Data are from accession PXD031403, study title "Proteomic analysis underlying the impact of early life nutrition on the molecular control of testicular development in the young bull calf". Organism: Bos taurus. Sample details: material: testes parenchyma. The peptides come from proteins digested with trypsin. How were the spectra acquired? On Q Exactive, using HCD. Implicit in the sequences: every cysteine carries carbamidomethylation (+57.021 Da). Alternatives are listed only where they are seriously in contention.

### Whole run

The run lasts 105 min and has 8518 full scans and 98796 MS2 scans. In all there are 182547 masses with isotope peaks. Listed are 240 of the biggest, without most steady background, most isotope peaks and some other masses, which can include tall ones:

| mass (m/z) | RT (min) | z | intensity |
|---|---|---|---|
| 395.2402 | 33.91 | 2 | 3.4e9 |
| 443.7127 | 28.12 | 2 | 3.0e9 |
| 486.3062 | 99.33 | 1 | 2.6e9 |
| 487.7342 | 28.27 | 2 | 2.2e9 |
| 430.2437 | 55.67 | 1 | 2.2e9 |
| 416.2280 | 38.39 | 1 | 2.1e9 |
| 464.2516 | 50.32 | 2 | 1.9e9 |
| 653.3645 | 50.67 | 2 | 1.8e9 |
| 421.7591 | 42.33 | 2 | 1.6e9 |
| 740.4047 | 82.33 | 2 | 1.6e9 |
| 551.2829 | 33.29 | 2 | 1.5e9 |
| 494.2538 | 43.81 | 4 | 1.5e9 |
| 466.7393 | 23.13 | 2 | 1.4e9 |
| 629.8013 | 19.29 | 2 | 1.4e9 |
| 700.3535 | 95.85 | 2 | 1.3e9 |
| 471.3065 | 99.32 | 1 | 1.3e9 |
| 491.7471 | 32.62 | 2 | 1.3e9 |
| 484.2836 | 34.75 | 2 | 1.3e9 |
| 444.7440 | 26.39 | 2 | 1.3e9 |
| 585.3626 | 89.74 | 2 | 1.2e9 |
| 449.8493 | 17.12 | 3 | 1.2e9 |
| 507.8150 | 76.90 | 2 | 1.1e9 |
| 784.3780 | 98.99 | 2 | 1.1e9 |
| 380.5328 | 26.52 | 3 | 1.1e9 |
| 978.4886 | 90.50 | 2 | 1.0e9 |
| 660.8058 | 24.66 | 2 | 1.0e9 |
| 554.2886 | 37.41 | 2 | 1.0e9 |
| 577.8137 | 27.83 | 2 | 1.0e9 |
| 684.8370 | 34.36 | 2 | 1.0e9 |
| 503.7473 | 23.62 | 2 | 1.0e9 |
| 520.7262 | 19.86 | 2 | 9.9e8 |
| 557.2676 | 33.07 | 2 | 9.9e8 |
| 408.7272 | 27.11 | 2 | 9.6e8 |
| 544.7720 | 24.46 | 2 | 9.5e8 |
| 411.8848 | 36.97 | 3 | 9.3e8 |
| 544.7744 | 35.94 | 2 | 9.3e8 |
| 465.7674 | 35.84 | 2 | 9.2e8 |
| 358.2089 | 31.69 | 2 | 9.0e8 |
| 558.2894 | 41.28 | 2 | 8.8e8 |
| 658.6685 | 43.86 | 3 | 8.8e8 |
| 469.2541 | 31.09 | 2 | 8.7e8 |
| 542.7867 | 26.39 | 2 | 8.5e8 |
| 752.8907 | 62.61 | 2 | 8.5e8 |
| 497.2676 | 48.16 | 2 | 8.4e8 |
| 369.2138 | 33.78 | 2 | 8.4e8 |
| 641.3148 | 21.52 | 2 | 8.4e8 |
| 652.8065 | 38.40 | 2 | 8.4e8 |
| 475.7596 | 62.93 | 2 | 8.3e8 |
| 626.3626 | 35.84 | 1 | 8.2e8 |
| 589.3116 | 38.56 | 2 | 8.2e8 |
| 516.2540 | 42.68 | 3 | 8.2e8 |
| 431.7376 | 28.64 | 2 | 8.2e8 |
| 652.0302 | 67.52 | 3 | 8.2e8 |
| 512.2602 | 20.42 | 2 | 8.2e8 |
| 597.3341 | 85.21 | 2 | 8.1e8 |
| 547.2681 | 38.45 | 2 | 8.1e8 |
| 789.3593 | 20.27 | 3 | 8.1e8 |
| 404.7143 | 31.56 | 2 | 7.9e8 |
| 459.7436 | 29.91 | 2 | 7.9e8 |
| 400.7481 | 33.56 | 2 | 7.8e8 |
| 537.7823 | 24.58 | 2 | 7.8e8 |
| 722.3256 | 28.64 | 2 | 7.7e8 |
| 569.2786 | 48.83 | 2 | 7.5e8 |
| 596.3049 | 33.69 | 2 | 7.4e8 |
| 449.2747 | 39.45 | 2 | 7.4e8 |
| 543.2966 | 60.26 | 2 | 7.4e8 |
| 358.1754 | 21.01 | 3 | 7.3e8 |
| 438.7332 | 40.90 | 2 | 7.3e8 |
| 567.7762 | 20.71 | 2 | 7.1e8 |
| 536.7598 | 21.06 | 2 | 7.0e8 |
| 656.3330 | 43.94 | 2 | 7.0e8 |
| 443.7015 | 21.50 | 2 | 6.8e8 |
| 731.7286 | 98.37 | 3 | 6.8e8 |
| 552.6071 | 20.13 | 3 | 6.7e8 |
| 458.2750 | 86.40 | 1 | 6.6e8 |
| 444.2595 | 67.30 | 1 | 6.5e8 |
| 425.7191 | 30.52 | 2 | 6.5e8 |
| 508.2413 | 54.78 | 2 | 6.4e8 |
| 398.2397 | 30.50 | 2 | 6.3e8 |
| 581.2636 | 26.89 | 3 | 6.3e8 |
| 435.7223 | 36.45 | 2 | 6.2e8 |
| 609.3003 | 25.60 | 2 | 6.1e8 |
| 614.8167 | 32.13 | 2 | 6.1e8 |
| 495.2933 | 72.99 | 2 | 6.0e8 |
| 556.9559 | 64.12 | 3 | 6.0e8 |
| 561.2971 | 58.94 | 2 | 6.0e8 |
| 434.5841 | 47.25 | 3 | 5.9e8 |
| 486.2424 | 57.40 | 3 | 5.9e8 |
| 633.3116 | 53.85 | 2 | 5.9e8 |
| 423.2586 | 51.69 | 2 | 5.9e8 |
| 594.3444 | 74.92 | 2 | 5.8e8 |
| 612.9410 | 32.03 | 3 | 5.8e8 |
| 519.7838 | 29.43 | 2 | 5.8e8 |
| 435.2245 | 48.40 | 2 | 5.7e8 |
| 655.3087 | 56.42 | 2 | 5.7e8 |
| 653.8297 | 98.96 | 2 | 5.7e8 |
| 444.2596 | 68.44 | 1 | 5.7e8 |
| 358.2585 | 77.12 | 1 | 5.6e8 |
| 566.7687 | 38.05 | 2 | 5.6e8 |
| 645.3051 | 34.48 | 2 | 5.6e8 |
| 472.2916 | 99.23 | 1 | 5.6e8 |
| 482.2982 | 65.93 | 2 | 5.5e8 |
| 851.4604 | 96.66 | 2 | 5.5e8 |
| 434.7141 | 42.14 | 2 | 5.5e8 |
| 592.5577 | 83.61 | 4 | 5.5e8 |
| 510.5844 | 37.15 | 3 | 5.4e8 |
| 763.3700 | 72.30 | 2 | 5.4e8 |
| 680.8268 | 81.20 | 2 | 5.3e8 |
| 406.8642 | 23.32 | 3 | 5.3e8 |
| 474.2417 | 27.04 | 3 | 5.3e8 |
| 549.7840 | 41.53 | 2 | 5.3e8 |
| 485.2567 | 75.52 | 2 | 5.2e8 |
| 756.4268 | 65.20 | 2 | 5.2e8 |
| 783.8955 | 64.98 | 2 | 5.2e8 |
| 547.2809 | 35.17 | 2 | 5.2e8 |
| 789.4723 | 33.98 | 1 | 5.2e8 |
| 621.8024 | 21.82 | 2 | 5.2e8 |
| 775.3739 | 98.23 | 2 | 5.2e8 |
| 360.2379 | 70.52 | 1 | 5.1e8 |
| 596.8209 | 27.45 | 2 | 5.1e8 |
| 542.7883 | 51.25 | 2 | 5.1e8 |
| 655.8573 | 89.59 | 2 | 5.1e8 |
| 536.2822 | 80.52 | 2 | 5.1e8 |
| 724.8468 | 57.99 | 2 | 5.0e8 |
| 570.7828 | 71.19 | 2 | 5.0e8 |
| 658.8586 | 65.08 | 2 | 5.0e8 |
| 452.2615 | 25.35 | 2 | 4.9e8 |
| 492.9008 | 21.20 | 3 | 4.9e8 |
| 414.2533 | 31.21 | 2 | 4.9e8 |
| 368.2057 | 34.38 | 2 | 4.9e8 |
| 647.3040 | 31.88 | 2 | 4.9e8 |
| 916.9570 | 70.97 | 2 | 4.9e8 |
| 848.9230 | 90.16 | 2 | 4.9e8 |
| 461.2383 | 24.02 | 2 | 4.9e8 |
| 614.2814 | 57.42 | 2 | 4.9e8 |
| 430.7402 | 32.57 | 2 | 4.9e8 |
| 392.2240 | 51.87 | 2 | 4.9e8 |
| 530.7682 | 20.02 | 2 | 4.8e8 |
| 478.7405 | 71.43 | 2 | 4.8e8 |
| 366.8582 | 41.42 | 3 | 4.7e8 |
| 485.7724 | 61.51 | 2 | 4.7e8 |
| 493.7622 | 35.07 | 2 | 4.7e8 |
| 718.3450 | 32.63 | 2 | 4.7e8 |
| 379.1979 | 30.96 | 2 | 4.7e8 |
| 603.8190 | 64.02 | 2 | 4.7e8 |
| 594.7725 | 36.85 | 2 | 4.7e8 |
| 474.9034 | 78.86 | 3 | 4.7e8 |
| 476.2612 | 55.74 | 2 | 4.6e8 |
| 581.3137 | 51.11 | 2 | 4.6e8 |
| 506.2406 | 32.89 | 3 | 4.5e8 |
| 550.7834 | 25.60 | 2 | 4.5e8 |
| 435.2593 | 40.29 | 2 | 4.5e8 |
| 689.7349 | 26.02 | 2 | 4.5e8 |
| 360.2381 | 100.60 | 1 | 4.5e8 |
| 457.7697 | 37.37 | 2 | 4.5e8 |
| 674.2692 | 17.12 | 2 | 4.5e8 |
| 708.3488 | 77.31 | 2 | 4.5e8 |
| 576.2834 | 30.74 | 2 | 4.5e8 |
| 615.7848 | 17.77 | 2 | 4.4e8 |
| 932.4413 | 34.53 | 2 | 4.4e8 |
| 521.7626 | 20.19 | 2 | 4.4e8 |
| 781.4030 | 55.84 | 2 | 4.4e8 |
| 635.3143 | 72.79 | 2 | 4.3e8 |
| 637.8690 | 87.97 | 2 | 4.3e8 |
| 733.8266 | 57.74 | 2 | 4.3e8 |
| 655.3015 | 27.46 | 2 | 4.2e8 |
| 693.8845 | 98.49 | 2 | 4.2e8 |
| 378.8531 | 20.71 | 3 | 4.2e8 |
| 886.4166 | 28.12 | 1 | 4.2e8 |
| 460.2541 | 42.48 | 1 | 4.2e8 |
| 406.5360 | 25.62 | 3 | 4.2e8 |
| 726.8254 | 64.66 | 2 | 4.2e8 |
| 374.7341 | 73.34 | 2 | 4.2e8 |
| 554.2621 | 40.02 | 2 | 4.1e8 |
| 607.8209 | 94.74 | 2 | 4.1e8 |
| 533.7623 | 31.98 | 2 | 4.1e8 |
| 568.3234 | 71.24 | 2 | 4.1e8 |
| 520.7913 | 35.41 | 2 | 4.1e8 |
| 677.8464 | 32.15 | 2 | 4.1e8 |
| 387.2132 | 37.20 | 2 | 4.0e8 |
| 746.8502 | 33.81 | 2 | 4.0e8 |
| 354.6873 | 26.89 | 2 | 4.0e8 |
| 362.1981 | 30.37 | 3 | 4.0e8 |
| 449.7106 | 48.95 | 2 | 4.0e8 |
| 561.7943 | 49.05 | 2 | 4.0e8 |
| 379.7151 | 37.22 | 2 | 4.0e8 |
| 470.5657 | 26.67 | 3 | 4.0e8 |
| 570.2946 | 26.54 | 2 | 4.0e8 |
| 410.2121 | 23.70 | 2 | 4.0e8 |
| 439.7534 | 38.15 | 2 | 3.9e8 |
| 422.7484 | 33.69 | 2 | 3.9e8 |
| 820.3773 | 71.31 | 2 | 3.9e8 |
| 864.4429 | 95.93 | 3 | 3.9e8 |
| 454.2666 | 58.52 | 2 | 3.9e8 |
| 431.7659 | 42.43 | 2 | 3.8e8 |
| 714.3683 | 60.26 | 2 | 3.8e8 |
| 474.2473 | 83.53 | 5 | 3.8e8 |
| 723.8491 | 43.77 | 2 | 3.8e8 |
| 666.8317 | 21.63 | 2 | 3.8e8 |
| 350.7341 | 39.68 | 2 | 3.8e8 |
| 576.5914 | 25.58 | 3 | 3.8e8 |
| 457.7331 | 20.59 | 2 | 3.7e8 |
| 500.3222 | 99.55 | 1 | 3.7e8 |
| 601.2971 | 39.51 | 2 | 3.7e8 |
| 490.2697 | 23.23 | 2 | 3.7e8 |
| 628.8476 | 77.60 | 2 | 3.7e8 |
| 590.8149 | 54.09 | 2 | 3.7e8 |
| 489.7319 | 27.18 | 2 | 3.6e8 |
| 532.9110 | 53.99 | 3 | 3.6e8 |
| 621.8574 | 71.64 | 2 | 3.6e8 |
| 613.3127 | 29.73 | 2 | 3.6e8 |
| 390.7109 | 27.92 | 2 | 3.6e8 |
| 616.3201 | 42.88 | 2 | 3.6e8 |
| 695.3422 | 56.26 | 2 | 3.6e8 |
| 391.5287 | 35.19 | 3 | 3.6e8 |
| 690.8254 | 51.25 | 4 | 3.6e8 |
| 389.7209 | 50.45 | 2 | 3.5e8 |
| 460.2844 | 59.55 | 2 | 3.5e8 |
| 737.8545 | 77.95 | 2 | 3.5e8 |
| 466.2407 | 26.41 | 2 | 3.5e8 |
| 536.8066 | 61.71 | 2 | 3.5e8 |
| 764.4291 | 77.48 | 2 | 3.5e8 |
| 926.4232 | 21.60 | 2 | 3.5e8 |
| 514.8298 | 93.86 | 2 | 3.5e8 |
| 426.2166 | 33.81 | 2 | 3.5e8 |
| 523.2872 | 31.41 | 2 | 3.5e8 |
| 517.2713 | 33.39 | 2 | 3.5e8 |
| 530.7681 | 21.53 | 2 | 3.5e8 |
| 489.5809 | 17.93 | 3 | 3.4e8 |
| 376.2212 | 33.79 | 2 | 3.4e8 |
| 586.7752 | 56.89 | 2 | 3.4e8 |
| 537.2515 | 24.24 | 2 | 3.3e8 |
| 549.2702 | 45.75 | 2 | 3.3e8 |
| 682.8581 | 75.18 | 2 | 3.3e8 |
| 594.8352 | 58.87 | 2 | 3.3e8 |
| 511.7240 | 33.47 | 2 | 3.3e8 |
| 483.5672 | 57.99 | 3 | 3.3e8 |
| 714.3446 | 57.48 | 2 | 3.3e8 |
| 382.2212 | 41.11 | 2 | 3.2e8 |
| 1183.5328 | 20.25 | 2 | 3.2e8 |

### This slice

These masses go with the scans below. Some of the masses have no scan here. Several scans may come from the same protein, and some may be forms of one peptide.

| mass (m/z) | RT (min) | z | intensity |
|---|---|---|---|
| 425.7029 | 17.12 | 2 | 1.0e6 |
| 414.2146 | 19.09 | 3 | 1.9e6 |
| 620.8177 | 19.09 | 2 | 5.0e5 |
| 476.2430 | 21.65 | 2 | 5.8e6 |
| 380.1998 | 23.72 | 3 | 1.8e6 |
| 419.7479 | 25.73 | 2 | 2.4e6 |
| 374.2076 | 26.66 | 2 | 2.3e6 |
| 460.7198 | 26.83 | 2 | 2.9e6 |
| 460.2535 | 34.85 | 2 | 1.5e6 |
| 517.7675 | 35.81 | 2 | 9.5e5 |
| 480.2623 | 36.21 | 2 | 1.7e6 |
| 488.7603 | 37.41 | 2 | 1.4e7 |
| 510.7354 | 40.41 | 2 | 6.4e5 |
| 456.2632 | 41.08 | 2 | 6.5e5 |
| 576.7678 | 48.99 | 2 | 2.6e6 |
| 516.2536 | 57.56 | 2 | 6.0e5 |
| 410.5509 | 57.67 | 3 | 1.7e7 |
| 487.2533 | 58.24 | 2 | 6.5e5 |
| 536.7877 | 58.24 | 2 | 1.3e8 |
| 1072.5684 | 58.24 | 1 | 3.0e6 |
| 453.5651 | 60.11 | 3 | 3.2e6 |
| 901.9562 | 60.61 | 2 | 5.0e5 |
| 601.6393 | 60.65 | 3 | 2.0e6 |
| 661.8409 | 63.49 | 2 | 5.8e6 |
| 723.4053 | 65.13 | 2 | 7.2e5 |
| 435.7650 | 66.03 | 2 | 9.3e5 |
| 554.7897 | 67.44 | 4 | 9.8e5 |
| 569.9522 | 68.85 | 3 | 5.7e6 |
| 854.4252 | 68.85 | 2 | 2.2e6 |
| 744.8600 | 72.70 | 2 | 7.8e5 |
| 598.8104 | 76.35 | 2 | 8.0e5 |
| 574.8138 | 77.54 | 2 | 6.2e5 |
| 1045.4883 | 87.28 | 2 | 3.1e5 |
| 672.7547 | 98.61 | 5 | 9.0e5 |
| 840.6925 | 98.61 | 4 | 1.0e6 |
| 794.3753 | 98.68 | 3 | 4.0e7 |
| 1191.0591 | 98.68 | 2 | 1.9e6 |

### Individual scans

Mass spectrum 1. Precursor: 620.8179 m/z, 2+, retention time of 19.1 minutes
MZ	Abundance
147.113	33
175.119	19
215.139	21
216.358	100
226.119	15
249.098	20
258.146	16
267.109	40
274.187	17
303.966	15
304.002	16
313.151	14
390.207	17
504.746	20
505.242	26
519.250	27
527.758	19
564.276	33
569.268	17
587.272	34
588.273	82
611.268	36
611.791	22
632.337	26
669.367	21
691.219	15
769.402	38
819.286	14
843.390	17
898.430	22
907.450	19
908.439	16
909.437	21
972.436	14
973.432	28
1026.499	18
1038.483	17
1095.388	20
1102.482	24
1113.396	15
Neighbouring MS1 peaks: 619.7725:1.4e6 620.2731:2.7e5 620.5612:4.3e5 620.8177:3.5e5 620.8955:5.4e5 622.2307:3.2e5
Best candidate: LTQEHIESQR (almost certain, 99%)
From: von Hippel-Lindau tumor suppressor (VHL, A0ABI0NYS2)
Assignments:
- 769.402: y6+
- 564.276: y9++
- 519.250: y4+
- 505.242: y8-NH3++
- 632.337: y5+
- 898.430: y7+
- 215.139: b2+
- 504.746: y8-H2O++
- 175.119: y1+
- 1026.499: y8+
- 390.207: y3+

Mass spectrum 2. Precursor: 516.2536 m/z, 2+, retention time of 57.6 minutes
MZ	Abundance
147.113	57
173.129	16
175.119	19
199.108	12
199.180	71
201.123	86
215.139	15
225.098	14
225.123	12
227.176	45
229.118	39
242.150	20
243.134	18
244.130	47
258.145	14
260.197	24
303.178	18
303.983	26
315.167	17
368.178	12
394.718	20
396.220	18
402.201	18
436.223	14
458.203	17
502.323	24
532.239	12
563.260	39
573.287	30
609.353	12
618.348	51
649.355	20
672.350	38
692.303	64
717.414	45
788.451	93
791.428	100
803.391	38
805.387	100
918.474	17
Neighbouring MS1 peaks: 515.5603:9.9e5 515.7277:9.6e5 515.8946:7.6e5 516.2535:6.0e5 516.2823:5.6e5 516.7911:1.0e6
Best candidate: DLMVHMASK (almost certain, 99%)
From: Glyceraldehyde-3-phosphate dehydrogenase (GAPDH, P10096)
Assignments:
- 201.123: a2+
- 147.113: y1+
- 229.118: b2+
- 803.391: y7+
- 672.350: y6+
- 573.287: y5+
- 402.201: y7++
- 436.223: y4+
- 368.178: MVH internal

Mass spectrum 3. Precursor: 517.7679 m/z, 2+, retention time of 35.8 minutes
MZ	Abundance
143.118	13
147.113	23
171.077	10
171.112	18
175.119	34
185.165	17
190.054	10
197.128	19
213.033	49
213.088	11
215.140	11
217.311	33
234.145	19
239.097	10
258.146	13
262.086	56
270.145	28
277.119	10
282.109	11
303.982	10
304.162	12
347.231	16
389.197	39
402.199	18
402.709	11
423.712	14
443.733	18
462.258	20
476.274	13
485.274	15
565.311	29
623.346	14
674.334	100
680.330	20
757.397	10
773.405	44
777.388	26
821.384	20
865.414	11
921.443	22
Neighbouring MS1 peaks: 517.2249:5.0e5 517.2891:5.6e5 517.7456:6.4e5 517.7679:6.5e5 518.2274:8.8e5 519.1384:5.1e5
Best candidate: LGSPDYINR (almost certain, 99%)
From: 6-phosphofructo-2-kinase/fructose-2,6-biphosphatase 4 (PFKFB4, A0AAA9TI21)
Assignments:
- 389.197: y6++
- 175.119: y1+
- 565.311: y4+
- 777.388: y6+
- 921.443: y8+
- 680.330: y5+
- 171.112: b2+
- 423.712: y7-H2O++
- 258.146: b3+
- 143.118: a2+

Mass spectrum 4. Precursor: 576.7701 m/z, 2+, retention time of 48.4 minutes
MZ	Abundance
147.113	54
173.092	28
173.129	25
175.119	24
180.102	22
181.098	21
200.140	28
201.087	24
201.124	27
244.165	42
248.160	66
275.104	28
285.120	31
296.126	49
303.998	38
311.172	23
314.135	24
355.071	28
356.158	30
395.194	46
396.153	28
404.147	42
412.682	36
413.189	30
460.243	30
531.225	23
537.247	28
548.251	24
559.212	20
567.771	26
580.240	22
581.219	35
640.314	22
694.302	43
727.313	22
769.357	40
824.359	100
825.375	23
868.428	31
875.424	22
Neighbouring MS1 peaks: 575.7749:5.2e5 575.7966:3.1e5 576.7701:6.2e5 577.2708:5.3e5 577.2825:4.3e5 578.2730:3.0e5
Best candidate: QSLPFDTCGK (highly likely, 90%)
From: Elongator complex protein 1 (ELP1, A0A3Q1M6R3)
Assignments:
- 824.359: y7+
- 147.113: y1+
- 412.682: y7++
- 567.771: precursor-H2O++
- 311.172: b3-H2O+
- 580.240: y5+
- 727.313: y6+

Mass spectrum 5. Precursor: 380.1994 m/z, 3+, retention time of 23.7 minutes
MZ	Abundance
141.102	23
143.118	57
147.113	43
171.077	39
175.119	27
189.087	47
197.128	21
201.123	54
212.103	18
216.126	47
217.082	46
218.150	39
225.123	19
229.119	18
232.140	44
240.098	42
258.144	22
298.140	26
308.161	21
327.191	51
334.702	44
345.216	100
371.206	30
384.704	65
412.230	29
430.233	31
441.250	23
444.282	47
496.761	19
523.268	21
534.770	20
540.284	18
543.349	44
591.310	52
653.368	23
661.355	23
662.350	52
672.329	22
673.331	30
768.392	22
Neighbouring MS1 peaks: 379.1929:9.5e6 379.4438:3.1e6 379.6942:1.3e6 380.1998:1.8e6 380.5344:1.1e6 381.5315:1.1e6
Best candidate: EQLDLQHQK (almost certain, 99%)
From: Mitotic spindle assembly checkpoint protein MAD1 (MAD1L1, A0A3Q1MWV1)
Assignments:
- 384.704: y6++
- 327.191: y5++
- 147.113: y1+
- 240.098: b2-H2O+
- 412.230: y3+
- 653.368: y5+
- 441.250: y7++
- 258.144: y2-NH3+
- 768.392: y6+
- 523.268: y4-NH3+
- 496.761: y8-NH3++
- 540.284: y4+

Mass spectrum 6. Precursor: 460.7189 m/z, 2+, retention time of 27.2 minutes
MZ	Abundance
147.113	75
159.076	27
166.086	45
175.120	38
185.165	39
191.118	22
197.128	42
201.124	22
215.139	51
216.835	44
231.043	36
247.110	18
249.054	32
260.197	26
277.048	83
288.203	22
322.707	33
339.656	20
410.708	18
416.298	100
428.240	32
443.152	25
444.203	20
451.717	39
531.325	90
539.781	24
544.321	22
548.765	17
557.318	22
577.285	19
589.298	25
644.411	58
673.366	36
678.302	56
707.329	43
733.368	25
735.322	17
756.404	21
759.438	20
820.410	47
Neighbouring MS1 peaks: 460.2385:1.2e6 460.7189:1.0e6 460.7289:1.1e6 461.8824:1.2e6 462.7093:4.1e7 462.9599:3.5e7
Best candidate: no peptide assigned

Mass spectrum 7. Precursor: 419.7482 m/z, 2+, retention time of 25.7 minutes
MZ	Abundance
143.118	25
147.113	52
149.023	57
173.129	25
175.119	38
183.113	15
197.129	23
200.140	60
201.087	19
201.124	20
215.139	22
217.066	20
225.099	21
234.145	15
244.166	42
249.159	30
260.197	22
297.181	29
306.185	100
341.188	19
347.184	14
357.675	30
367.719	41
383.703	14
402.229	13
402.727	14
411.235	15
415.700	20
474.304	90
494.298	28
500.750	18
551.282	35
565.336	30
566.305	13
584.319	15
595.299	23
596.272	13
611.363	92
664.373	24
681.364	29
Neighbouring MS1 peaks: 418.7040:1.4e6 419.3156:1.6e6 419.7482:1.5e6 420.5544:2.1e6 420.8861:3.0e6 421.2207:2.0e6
Best candidate: NLHSIVR (highly likely, 90%)
From: Tubulin tyrosine ligase like 12 (TTLL12, Q08E58)
Assignments:
- 306.185: y5++
- 611.363: y5+
- 474.304: y4+
- 200.140: a2+
- 175.119: y1+
- 297.181: y5-H2O++
- 664.373: b6+
- 411.235: precursor-NH3++
- 347.184: b3-H2O+

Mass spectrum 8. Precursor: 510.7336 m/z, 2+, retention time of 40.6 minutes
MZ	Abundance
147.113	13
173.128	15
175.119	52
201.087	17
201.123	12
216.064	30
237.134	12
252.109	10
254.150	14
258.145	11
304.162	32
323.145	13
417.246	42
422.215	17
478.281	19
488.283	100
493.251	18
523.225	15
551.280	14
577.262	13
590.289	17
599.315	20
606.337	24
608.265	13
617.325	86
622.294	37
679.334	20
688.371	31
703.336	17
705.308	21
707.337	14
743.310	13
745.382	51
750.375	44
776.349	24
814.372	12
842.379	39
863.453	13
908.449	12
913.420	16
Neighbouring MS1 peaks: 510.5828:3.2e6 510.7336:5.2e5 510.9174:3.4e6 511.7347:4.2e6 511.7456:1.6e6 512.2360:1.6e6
Best candidate: unknown
Seems to contain ions of: VGGHAAEYGAEALER (3+, m/z 510.58): y1+ 175.119, y2+ 304.162, y3+ 417.246, b5+ 422.215, y4+ 488.283, b6+ 493.251, y5+ 617.325, b7+ 622.294, y7+ 745.382, b9+ 842.379, y8+ 908.449, b10+ 913.420

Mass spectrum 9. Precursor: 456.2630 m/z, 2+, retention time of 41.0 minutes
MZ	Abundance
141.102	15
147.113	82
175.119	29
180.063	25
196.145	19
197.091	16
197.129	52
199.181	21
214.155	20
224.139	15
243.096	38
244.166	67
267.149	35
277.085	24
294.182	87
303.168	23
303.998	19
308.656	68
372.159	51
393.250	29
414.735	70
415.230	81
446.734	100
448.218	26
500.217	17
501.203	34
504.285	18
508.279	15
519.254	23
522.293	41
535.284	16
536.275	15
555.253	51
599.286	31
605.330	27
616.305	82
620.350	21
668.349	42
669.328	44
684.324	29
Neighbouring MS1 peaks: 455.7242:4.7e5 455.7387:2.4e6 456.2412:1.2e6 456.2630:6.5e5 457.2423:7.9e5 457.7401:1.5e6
Best candidate: no reliable match

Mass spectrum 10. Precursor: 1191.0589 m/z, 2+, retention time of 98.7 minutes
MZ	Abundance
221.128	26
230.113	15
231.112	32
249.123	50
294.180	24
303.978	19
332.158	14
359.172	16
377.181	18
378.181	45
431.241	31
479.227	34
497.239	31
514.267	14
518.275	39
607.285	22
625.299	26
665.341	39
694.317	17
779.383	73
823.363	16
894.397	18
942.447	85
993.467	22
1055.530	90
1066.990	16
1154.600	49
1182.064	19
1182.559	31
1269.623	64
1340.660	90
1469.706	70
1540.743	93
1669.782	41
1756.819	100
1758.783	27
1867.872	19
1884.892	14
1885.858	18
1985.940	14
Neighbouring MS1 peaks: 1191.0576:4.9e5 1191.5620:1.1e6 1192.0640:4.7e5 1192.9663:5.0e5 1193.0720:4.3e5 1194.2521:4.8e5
Best candidate: FTFTQSEAEADVLYNFSHFK (almost certain, 99%)
From: Tubulin tyrosine ligase like 12 (TTLL12, Q08E58)
Assignments:
- 1756.819: y15+
- 1540.743: y13+
- 1055.530: y8+
- 1340.660: y11+
- 942.447: y7+
- 779.383: y6+
- 1469.706: y12+
- 1269.623: y10+
- 249.123: b2+
- 1154.600: y9+
- 378.181: b3-H2O+
- 1669.782: y14+
- 518.275: y4+
- 665.341: y5+
- 479.227: b4-H2O+
- 231.112: b2-H2O+
- 497.239: b4+
- 431.241: y3+
- 625.299: b5+
- 221.128: a2+
- 294.180: y2+
- 607.285: b5-H2O+
- 993.467: y17++
- 377.181: FTQ internal
- 894.397: b8-H2O+
- 694.317: b6-H2O+
- 823.363: b7-H2O+
- 1066.990: y18++
- 359.172: FTQ-H2O internal
- 230.113: TQ internal
- 1985.940: y17+
- 1884.892: y16+

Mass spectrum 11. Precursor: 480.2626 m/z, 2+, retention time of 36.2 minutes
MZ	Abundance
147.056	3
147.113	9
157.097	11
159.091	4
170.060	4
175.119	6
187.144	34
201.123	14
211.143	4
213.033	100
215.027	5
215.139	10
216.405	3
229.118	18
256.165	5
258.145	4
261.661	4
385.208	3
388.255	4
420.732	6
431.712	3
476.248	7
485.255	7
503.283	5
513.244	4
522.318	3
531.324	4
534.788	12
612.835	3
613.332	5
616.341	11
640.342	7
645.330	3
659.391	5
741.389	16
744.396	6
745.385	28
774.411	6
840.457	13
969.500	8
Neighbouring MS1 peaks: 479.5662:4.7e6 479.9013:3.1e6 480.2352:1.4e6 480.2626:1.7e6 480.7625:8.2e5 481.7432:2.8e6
Best candidate: TLEAQLER (highly likely, 90%)
From: Mitotic spindle assembly checkpoint protein MAD1 (MAD1L1, A0A3Q1MWV1)
Assignments:
- 187.144: a2+
- 745.385: y6+
- 840.457: y7-H2O+
- 616.341: y5+
- 215.139: b2+
- 175.119: y1+
- 420.732: y7-H2O++

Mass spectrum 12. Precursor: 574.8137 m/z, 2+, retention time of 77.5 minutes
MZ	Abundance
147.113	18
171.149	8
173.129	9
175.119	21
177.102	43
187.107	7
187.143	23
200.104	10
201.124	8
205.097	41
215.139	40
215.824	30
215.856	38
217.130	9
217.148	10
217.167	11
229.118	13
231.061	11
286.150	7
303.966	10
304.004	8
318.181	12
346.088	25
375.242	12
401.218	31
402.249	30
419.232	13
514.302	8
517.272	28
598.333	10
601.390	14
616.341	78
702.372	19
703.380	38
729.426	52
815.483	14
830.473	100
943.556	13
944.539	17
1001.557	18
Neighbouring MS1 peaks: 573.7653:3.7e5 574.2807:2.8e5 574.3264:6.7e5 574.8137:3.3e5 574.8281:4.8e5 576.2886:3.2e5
Best candidate: FGEDVVEIIK (almost certain, 99%)
From: Dedicator of cytokinesis 6 (DOCK6, A0AAA9TL16)
Assignments:
- 177.102: a2+
- 205.097: b2+
- 1001.557: y9+
- 147.113: y1+
- 944.539: y8+
- 601.390: y5+
- 815.483: y7+
Looks chimeric with: GFITIVDVQR (2+, m/z 574.33): y1+ 175.119, b3+ 318.181, y3+ 402.249, b4+ 419.232, y4+ 517.272, y5+ 616.341, y6+ 729.426, y7+ 830.473, y8+ 943.556

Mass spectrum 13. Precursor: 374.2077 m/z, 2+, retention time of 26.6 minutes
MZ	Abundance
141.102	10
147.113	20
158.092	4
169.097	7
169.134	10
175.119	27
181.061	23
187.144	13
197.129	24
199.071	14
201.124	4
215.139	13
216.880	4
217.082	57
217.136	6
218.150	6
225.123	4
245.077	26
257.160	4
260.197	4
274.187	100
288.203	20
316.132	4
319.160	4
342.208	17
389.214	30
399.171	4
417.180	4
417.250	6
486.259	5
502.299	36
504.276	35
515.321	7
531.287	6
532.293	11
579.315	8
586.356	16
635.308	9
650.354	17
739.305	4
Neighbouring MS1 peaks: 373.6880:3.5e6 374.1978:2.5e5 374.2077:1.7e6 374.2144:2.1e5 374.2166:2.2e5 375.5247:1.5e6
Best candidate: DMIGIAK (about even, 60%)
Assignments:
- 147.113: y1+
- 218.150: y2+
- 417.180: b4+
- 201.124: y2-NH3+
- 399.171: b4-H2O+

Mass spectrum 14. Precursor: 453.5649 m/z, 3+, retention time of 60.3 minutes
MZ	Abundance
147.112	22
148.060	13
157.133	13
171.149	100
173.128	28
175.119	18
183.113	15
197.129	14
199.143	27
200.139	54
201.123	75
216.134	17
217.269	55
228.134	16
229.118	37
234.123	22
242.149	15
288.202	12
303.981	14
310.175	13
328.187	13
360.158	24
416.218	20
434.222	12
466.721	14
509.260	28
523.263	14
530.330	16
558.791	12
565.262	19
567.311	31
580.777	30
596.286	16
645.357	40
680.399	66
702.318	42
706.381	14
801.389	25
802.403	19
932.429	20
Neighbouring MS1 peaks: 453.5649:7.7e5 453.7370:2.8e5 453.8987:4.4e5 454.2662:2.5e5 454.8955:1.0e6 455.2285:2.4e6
Best candidate: VVDLMVHMASKE (almost certain, 99%)
From: Glyceraldehyde-3-phosphate dehydrogenase (GAPDH, P10096)
Assignments:
- 171.149: a2+
- 702.318: y6+
- 580.777: y10++
- 199.143: b2+
- 801.389: y7+
- 360.158: DLM internal
- 416.218: y4-H2O+
- 932.429: y8+
- 565.262: y5+
- 523.263: y9++
- 466.721: y8++
- 328.187: VDL internal
- 148.060: y1+
- 434.222: y4+

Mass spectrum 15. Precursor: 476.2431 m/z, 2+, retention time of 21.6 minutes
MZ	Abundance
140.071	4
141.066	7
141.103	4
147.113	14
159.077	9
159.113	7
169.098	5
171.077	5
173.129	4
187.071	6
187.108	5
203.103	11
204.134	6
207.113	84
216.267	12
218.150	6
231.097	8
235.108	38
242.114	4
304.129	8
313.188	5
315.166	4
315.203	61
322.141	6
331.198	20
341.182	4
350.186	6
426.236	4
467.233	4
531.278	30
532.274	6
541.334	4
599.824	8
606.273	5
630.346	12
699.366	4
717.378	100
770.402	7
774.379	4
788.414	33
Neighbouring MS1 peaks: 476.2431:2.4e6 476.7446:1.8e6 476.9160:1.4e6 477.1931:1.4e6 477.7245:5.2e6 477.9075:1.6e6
Best candidate: YASVSEPAK (almost certain, 99%)
From: Phospholipase A-2-activating protein (PLAA, A7Z055)
Assignments:
- 717.378: y7+
- 207.113: a2+
- 315.203: y3+
- 235.108: b2+
- 788.414: y8+
- 531.278: y5+
- 147.113: y1+
- 630.346: y6+
- 159.077: AS internal
- 304.129: b3-H2O+
- 141.066: AS-H2O internal
- 159.113: SV-CO internal
- 770.402: y8-H2O+
- 350.186: y7-H2O++
- 218.150: y2+
- 322.141: b3+
- 169.098: PA internal
- 187.108: SV internal
- 467.233: precursor-H2O++
- 426.236: y4-H2O+
- 699.366: y7-H2O+
- 141.103: PA-CO internal

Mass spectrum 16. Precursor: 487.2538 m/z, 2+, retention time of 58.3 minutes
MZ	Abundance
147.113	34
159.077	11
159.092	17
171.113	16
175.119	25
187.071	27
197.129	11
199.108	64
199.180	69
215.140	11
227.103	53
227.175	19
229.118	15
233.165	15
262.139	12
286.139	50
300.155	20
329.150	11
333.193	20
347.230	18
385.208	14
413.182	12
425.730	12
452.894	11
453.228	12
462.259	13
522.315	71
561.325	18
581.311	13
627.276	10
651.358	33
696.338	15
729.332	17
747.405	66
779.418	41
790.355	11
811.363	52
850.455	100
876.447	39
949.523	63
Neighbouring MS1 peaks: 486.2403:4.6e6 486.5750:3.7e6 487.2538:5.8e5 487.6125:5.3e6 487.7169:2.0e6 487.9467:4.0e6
Best candidate: PEWVDTVK (almost certain, 99%)
From: Small ribosomal subunit protein eS19 (RPS19, Q32PD5)
Assignments:
- 747.405: y6+
- 199.108: a2+
- 227.103: b2+
- 876.447: y7+
- 147.113: y1+
- 561.325: y5+
- 347.230: y3+
- 159.092: Imm-W
- 462.259: y4+
- 413.182: b3+
- 627.276: b5+

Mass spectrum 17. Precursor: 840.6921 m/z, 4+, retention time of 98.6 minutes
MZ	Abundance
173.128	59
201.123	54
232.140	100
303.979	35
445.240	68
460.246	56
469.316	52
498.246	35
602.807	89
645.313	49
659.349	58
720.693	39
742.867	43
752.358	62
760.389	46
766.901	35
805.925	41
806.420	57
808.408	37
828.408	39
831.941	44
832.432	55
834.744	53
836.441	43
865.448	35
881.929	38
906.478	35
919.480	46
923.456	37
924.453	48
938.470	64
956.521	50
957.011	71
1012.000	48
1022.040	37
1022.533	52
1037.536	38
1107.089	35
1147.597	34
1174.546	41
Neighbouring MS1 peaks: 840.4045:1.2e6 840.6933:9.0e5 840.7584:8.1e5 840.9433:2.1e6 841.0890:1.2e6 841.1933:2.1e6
Best candidate: VIHDHFGIVEGLMTTVHAITATQKTVDGPSGK (highly likely, 90%)
From: Glyceraldehyde-3-phosphate dehydrogenase (GAPDH, P10096)
Assignments:
- 602.807: b11++
- 445.240: y5+
- 659.349: y7+
- 806.420: y16++ isotope
- 460.246: b8++
- 1022.533: y20++ isotope
- 956.521: y19++
- 919.480: b8+
- 760.389: y8+
- 836.441: precursor-NH3++++
- 805.925: y16++
- 1022.040: y20++
- 1107.089: y22++
- 1147.597: b10+

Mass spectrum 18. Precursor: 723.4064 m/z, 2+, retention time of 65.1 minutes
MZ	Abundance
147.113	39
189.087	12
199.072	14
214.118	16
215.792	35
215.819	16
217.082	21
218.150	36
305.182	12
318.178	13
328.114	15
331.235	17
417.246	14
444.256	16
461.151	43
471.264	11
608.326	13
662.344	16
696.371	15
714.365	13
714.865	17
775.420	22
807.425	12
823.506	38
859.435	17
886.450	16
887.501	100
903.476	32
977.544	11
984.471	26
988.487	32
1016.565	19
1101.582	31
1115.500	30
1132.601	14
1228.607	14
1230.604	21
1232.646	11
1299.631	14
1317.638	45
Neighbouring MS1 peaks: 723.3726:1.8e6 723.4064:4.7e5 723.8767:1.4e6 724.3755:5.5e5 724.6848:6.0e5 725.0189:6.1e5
Best candidate: LVQQGLLTADM(ox)LK (more likely than not, 65%)
From: ATP-dependent RNA helicase SUPV3L1, mitochondrial (SUPV3L1, A0AAF6DLT1), if the peptide is right
Assignments:
- 147.113: y1+
- 903.476: y8-NH3+
- 608.326: y11-H2O++
- 807.425: y7+
- 977.544: y9+
Looks chimeric with: KSEIEYYAMLAK (2+, m/z 723.37): y2+ 218.150, y3+ 331.235, y6+ 696.371, y7+ 859.435, b8+ 984.471, y8+ 988.487, y10+ 1230.604, b11+ 1299.631, y11+ 1317.638

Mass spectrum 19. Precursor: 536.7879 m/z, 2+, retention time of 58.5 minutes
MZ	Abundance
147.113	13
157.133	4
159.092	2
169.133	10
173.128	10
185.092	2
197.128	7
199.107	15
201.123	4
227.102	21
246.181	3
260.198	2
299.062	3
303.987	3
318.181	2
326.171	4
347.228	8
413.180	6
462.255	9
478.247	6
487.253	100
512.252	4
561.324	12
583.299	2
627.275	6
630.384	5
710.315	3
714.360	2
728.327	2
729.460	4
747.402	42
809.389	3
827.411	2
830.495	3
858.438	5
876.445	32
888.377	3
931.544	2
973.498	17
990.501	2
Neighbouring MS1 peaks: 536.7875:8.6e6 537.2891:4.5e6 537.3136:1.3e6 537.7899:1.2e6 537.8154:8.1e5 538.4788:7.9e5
Compared with scan 16, this peptide measures about 99.07 Da heavier. The two peak together, so the shorter may have broken off the longer in the ion source. The peaks in common include scan 16's y1+, y3+, y4+, y5+, y6+ and y7+. Moved by the same mass: that scan's b2+ to 326.171 (b3+ here), b3+ to 512.252 (b4+ here).
Best candidate: VPEWVDTVK (almost certain, 99%)
From: Small ribosomal subunit protein eS19 (RPS19, Q32PD5)
Assignments:
- 487.253: y8++
- 747.402: y6+
- 876.445: y7+
- 227.102: PE internal
- 973.498: y8+
- 199.107: PE-CO internal
- 147.113: y1+
- 561.324: y5+
- 169.133: a2+
- 173.128: TV-CO internal
- 462.255: y4+
- 347.228: y3+
- 197.128: b2+
- 627.275: PEWVD internal
- 478.247: y8-H2O++
- 413.180: PEW internal
- 858.438: y7-H2O+
- 201.123: TV internal
- 326.171: b3+
- 512.252: b4+
- 809.389: b7-H2O+
- 246.181: y2+
- 728.327: PEWVDT internal
- 159.092: Imm-W

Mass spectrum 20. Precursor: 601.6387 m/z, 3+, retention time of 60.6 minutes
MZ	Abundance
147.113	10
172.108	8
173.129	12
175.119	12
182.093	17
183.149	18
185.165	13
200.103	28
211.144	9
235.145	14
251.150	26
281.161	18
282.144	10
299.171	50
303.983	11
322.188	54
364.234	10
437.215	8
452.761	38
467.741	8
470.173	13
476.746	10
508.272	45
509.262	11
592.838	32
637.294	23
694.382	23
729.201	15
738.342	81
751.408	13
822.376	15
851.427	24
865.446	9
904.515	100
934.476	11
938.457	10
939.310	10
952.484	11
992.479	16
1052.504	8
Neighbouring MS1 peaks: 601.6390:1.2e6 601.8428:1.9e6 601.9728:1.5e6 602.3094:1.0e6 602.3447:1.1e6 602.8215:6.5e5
Best candidate: LHLGTTQNSLTEADFR (almost certain, 99%)
From: Vacuolar protein sorting-associated protein 4B (VPS4B, Q0VD48)
Assignments:
- 738.342: y6+
- 322.188: y2+
- 251.150: b2+
- 851.427: y7+
- 637.294: y5+
- 751.408: b7+
- 175.119: y1+
- 952.484: b9+
- 934.476: b9-H2O+
- 938.457: y8+
- 476.746: b9++
- 364.234: b3+
- 865.446: b8+
- 467.741: b9-H2O++
- 437.215: y3+
- 1052.504: y9+

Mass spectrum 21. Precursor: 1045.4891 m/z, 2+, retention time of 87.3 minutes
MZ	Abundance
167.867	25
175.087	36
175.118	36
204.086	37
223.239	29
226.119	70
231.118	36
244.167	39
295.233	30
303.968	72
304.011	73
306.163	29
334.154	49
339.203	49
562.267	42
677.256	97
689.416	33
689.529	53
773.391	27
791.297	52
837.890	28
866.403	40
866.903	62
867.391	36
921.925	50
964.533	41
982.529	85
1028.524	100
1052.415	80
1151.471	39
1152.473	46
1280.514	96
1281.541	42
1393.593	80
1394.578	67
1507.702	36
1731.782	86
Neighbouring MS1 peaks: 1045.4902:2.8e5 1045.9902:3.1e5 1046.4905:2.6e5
Best candidate: VMQPQILEVNFN(deam)PDCER (more likely than not, 70%)
From: Tubulin tyrosine ligase like 12 (TTLL12, Q08E58), if the peptide is right
Assignments:
- 1280.514: y10+
- 1731.782: y14+
- 1393.593: y11+
- 1052.415: y8+
- 866.903: y14++ isotope
- 791.297: y6+
- 921.925: y15-NH3++
- 339.203: PQI internal
- 1152.473: y9+ isotope
- 866.403: y14++
- 1151.471: y9+
- 175.118: y1+
- 231.118: b2+

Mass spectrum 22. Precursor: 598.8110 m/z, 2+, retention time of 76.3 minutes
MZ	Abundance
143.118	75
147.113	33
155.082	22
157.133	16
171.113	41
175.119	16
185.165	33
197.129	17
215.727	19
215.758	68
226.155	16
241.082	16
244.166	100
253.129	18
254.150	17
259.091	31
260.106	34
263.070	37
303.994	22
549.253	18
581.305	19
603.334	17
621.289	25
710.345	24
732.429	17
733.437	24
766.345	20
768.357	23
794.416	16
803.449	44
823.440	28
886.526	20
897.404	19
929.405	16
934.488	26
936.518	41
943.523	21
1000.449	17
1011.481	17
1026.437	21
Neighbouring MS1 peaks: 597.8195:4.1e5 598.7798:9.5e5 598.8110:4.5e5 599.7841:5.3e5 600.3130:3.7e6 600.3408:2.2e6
Best candidate: MQLLETAFSR as its M+1 isotope (almost certain, 99%)
From: Mitotic spindle assembly checkpoint protein MAD1 (MAD1L1, A0A3Q1MWV1)
Assignments:
- 936.518: y8+
- 260.106: b2+
- 823.440: y7+
- 934.488: b8+
- 710.345: y6+
- 581.305: y5+
- 175.119: y1+

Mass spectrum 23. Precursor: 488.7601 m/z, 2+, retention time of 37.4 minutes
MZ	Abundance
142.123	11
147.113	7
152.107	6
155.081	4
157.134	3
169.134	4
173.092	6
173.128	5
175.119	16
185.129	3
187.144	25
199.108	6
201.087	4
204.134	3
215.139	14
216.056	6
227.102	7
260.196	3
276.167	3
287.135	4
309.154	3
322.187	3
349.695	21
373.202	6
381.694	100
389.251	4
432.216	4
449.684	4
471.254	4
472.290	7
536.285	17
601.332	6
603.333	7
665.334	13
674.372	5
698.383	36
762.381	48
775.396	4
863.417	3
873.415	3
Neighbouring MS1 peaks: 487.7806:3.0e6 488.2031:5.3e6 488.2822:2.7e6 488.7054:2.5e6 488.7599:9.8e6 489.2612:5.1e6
Best candidate: LTPEM(ox)LTR (almost certain, 99%)
From: Serpin A3-4 (SERPINA3-4, A2I7N0) (or a close relative)
Assignments:
- 381.694: y6++
- 762.381: y6+
- 698.383: y6-CH4SO+
- 187.144: a2+
- 349.695: y6-CH4SO++
- 536.285: y4+
- 175.119: y1+
- 215.139: b2+
- 665.334: y5+
- 227.102: PE internal
- 472.290: y4-CH4SO+
- 601.332: y5-CH4SO+
- 199.108: TP internal
- 389.251: y3+
- 432.216: y7++
- 276.167: y2+

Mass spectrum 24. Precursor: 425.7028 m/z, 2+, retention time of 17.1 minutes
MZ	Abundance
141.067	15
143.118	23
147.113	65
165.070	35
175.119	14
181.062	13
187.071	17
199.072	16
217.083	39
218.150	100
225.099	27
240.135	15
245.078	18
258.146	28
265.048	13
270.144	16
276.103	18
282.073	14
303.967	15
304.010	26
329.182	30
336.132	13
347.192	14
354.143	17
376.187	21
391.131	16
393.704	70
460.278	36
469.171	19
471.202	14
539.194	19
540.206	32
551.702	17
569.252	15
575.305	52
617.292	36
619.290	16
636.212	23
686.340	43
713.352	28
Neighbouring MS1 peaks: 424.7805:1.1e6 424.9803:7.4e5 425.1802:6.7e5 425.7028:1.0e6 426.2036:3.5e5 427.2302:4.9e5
Best candidate: M(ox)QDLEAK (almost certain, 99%)
From: Serpin A3-4 (SERPINA3-4, A2I7N0) (or a close relative)
Assignments:
- 218.150: y2+
- 393.704: precursor-CH4SO++
- 147.113: y1+
- 575.305: y5+
- 686.340: y6-NH3+
- 460.278: y4+
- 329.182: y3-H2O+
- 276.103: b2+
- 391.131: b3+
- 347.192: y3+

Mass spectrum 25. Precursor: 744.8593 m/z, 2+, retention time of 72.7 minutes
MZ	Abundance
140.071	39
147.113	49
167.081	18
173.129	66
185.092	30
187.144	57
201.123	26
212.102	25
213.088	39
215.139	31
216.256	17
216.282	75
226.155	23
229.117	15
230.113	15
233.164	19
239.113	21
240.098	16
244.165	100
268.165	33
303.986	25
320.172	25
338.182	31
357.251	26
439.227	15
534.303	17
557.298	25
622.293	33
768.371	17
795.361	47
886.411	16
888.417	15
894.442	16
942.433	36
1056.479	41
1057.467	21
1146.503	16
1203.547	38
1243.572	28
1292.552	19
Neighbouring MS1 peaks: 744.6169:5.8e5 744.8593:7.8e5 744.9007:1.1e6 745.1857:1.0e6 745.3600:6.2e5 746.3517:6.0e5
Best candidate: ATIFNFGEQNGYK (highly likely, 90%)
From: 6-phosphofructo-2-kinase/fructose-2,6-biphosphatase 4 (PFKFB4, A0AAA9TI21)
Assignments:
- 147.113: y1+
- 795.361: y7+
- 1056.479: y9+
- 1203.547: y10+
- 942.433: y8+
- 268.165: b3-H2O+

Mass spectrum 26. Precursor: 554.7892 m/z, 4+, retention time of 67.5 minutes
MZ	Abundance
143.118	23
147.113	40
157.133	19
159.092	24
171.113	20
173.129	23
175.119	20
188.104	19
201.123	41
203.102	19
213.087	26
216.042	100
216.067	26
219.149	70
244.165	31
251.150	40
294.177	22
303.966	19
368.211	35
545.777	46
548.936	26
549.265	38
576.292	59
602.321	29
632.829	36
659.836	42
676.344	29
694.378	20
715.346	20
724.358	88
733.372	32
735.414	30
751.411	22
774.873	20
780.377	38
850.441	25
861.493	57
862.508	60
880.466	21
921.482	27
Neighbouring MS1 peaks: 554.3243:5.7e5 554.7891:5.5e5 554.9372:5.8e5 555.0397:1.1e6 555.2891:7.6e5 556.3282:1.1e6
Relative to scan 20, this peptide measures about 413.23 Da heavier. Recurring here: scan 20's b2+ and b7+. Shifted by that mass: that scan's y2+ to 735.414 (y6+ here), y3+ to 850.441 (y7+ here).
Best candidate: LHLGTTQNSLTEADFRDLGK (highly likely, 90%)
From: Vacuolar protein sorting-associated protein 4B (VPS4B, Q0VD48)
Assignments:
- 724.358: y13-H2O++
- 576.292: y10++
- 147.113: y1+
- 251.150: b2+
- 632.829: y11++
- 368.211: y6++
- 733.372: y13++
- 735.414: y6+
- 676.344: y12++
- 921.482: y8+
- 850.441: y7+
- 751.411: b7+

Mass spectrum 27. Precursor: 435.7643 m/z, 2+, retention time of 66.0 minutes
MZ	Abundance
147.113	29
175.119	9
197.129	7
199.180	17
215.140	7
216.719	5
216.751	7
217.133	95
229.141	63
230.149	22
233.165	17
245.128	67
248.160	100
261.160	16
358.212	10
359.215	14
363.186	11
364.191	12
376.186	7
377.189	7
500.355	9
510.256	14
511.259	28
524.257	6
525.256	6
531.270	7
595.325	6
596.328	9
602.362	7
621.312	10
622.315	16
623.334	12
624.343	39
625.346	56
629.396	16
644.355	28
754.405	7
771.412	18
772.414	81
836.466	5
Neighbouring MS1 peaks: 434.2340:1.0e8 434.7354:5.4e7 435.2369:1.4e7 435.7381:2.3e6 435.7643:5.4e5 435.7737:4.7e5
Best candidate: LILQMPR (highly likely, 90%)
From: Elongator complex protein 1 (ELP1, A0A3Q1M6R3)
Assignments:
- 644.355: y5+
- 199.180: a2+
- 175.119: y1+
- 531.270: y4+

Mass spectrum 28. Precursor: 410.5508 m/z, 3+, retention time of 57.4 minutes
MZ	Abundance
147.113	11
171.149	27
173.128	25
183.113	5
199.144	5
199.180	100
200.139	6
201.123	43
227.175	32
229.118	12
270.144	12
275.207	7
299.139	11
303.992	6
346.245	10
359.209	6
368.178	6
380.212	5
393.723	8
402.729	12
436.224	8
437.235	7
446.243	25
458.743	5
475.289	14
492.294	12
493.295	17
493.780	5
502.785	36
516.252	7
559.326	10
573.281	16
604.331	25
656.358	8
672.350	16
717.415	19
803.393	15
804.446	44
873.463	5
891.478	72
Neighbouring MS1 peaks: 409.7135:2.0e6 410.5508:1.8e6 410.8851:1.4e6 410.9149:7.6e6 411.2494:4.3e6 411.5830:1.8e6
Relative to scan 14, this peptide measures about 129.04 Da lighter. Shared peaks include that scan's b2+. Shifted by that mass, divided by the ion's charge: that scan's y5+ to 436.224 (y4+ here), y6+ to 573.281 (y5+ here), y7+ to 672.350 (y6+ here), y8+ to 803.393 (y7+ here), y9++ to 458.743 (y8++ here).
Best candidate: VVDLMVHMASK (almost certain, 99%)
From: Glyceraldehyde-3-phosphate dehydrogenase (GAPDH, P10096)
Assignments:
- 171.149: a2+
- 573.281: y5+
- 672.350: y6+
- 803.393: y7+
- 147.113: y1+
- 436.224: y4+
- 516.252: y9++
- 458.743: y8++
- 199.144: b2+
Looks chimeric with: LLLSSLEEAKK (3+, m/z 410.91): b2+ 227.175, y2+ 275.207, y3+ 346.245, y4+ 475.289, y5+ 604.331, y6+ 717.415, y7+ 804.446, y8+ 891.478

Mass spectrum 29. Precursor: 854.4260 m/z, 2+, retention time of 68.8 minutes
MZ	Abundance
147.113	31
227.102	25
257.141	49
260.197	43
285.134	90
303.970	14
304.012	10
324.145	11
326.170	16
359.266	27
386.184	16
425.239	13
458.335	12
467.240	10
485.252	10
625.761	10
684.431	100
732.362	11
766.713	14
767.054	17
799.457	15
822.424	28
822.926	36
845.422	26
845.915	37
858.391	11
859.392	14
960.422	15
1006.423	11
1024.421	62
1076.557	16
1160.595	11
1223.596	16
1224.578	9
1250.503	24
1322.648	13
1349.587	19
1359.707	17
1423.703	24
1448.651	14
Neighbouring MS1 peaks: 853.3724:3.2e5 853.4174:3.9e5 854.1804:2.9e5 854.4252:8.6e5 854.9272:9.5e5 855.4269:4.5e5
Best candidate: HFTVM(ox)NYDPEVVLK (almost certain, 99%)
From: Tubulin tyrosine ligase like 12 (TTLL12, Q08E58)
Assignments:
- 684.431: y6+
- 285.134: b2+
- 1024.421: b8+
- 257.141: a2+
- 260.197: y2+
- 845.915: precursor-NH3++
- 822.926: precursor-CH4SO++ isotope
- 147.113: y1+
- 822.424: precursor-CH4SO++
- 359.266: y3+
- 845.422: precursor-H2O++
- 227.102: PE internal
- 1423.703: y12+
- 1250.503: b10+
- 1349.587: b11+
- 1359.707: y12-CH4SO+
- 1223.596: y10+
- 386.184: b3+
- 326.170: PEV internal
- 1076.557: y9+
- 799.457: y7+
- 960.422: b8-CH4SO+
- 1448.651: b12+
- 425.239: PEVV internal
- 458.335: y4+
- 625.761: b10++
- 485.252: b4+
- 467.240: b4-H2O+

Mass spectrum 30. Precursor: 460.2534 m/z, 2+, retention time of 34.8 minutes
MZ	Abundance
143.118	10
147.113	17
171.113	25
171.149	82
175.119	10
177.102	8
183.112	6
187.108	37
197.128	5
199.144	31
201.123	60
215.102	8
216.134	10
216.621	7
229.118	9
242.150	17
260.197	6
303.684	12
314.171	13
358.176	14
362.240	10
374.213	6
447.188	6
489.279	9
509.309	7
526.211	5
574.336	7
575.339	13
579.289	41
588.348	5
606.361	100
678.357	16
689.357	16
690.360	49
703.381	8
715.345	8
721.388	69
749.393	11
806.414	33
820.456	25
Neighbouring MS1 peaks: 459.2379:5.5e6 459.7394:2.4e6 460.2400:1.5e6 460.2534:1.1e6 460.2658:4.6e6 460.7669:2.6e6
Best candidate: LGAVGGNGFK (almost certain, 99%)
From: Elongator complex protein 1 (ELP1, A0A3Q1M6R3)
Assignments:
- 579.289: y6+
- 806.414: y9+
- 171.113: b2+
- 242.150: b3+
- 147.113: y1+
- 678.357: y7+
- 749.393: y8+
- 143.118: a2+

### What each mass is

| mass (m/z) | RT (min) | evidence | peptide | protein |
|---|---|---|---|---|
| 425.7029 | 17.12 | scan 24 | M(ox)QDLEAK | SERPINA3-4 (or a close relative) |
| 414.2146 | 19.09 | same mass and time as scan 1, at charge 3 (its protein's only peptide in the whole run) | LTQEHIESQR | VHL (rests on one peptide) |
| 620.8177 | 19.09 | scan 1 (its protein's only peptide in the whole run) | LTQEHIESQR | VHL (rests on one peptide) |
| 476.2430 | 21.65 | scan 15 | YASVSEPAK | PLAA |
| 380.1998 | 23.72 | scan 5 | EQLDLQHQK | MAD1L1 |
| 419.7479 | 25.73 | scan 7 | NLHSIVR | TTLL12 |
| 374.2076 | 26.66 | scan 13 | DMIGIAK (uncertain) | - |
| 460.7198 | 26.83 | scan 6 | no label | - |
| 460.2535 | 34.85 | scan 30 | LGAVGGNGFK | ELP1 |
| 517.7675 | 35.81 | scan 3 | LGSPDYINR | PFKFB4 |
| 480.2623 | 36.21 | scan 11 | TLEAQLER | MAD1L1 |
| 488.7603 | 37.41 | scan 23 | LTPEM(ox)LTR | SERPINA3-4 (or a close relative) |
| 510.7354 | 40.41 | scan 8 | no label | - |
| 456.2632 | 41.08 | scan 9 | no label | - |
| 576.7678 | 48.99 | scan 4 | QSLPFDTCGK | ELP1 |
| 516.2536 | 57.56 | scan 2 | DLMVHMASK | GAPDH |
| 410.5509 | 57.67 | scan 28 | VVDLMVHMASK | GAPDH |
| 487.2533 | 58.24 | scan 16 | PEWVDTVK | RPS19 |
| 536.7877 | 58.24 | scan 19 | VPEWVDTVK | RPS19 |
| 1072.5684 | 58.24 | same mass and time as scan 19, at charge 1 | VPEWVDTVK | RPS19 |
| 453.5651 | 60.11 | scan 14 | VVDLMVHMASKE | GAPDH |
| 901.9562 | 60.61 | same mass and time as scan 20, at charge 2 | LHLGTTQNSLTEADFR | VPS4B |
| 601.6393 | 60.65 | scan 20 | LHLGTTQNSLTEADFR | VPS4B |
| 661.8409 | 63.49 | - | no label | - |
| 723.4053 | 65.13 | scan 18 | LVQQGLLTADM(ox)LK (uncertain) | SUPV3L1, if the peptide is right |
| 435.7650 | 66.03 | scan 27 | LILQMPR | ELP1 |
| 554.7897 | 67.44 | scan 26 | LHLGTTQNSLTEADFRDLGK | VPS4B |
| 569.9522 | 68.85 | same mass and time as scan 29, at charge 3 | HFTVM(ox)NYDPEVVLK | TTLL12 |
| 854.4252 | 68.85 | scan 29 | HFTVM(ox)NYDPEVVLK | TTLL12 |
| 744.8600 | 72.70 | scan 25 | ATIFNFGEQNGYK | PFKFB4 |
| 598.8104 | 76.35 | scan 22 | MQLLETAFSR as its M+1 isotope | MAD1L1 |
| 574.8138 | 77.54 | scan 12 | FGEDVVEIIK | DOCK6 |
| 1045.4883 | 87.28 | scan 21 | VMQPQILEVNFN(deam)PDCER (uncertain) | TTLL12, if the peptide is right |
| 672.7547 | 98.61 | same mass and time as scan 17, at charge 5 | VIHDHFGIVEGLMTTVHAITATQKTVDGPSGK | GAPDH |
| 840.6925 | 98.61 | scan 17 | VIHDHFGIVEGLMTTVHAITATQKTVDGPSGK | GAPDH |
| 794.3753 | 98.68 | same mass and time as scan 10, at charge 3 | FTFTQSEAEADVLYNFSHFK | TTLL12 |
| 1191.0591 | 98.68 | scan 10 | FTFTQSEAEADVLYNFSHFK | TTLL12 |

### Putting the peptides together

- Scans 2, 14, 17 and 28: 4 peptides of Glyceraldehyde-3-phosphate dehydrogenase (GAPDH, P10096). These scans cover residues 161-192 and 322-333 of its 333 residues.
- Scans 3 and 25: 2 peptides of 6-phosphofructo-2-kinase/fructose-2,6-biphosphatase 4 (PFKFB4, A0AAA9TI21). These scans cover residues 255-267 and 290-298 of its 585 residues.
- Scans 4, 27 and 30: 3 peptides of Elongator complex protein 1 (ELP1, A0A3Q1M6R3). These scans cover residues 334-343, 465-474 and 707-713 of its 1332 residues.
- Scans 5, 11 and 22: 3 peptides of Mitotic spindle assembly checkpoint protein MAD1 (MAD1L1, A0A3Q1MWV1). These scans cover residues 254-262, 583-590 and 736-745 of its 779 residues.
- Scans 7, 10 and 29: 3 peptides of Tubulin tyrosine ligase like 12 (TTLL12, Q08E58). These scans cover residues 334-353, 445-451 and 522-535 of its 655 residues. Scan 21 may belong here too.
- Scans 16 and 19: 2 peptides of Small ribosomal subunit protein eS19 (RPS19, Q32PD5). These scans cover residues 30-38 of its 145 residues.
- Scans 20 and 26: 2 peptides of Vacuolar protein sorting-associated protein 4B (VPS4B, Q0VD48). These scans cover residues 312-331 of its 444 residues.
- Scans 23 and 24: 2 peptides of Serpin A3-4 (SERPINA3-4, A2I7N0). These scans cover residues 277-291 of its 411 residues. Each could also come from a close relative.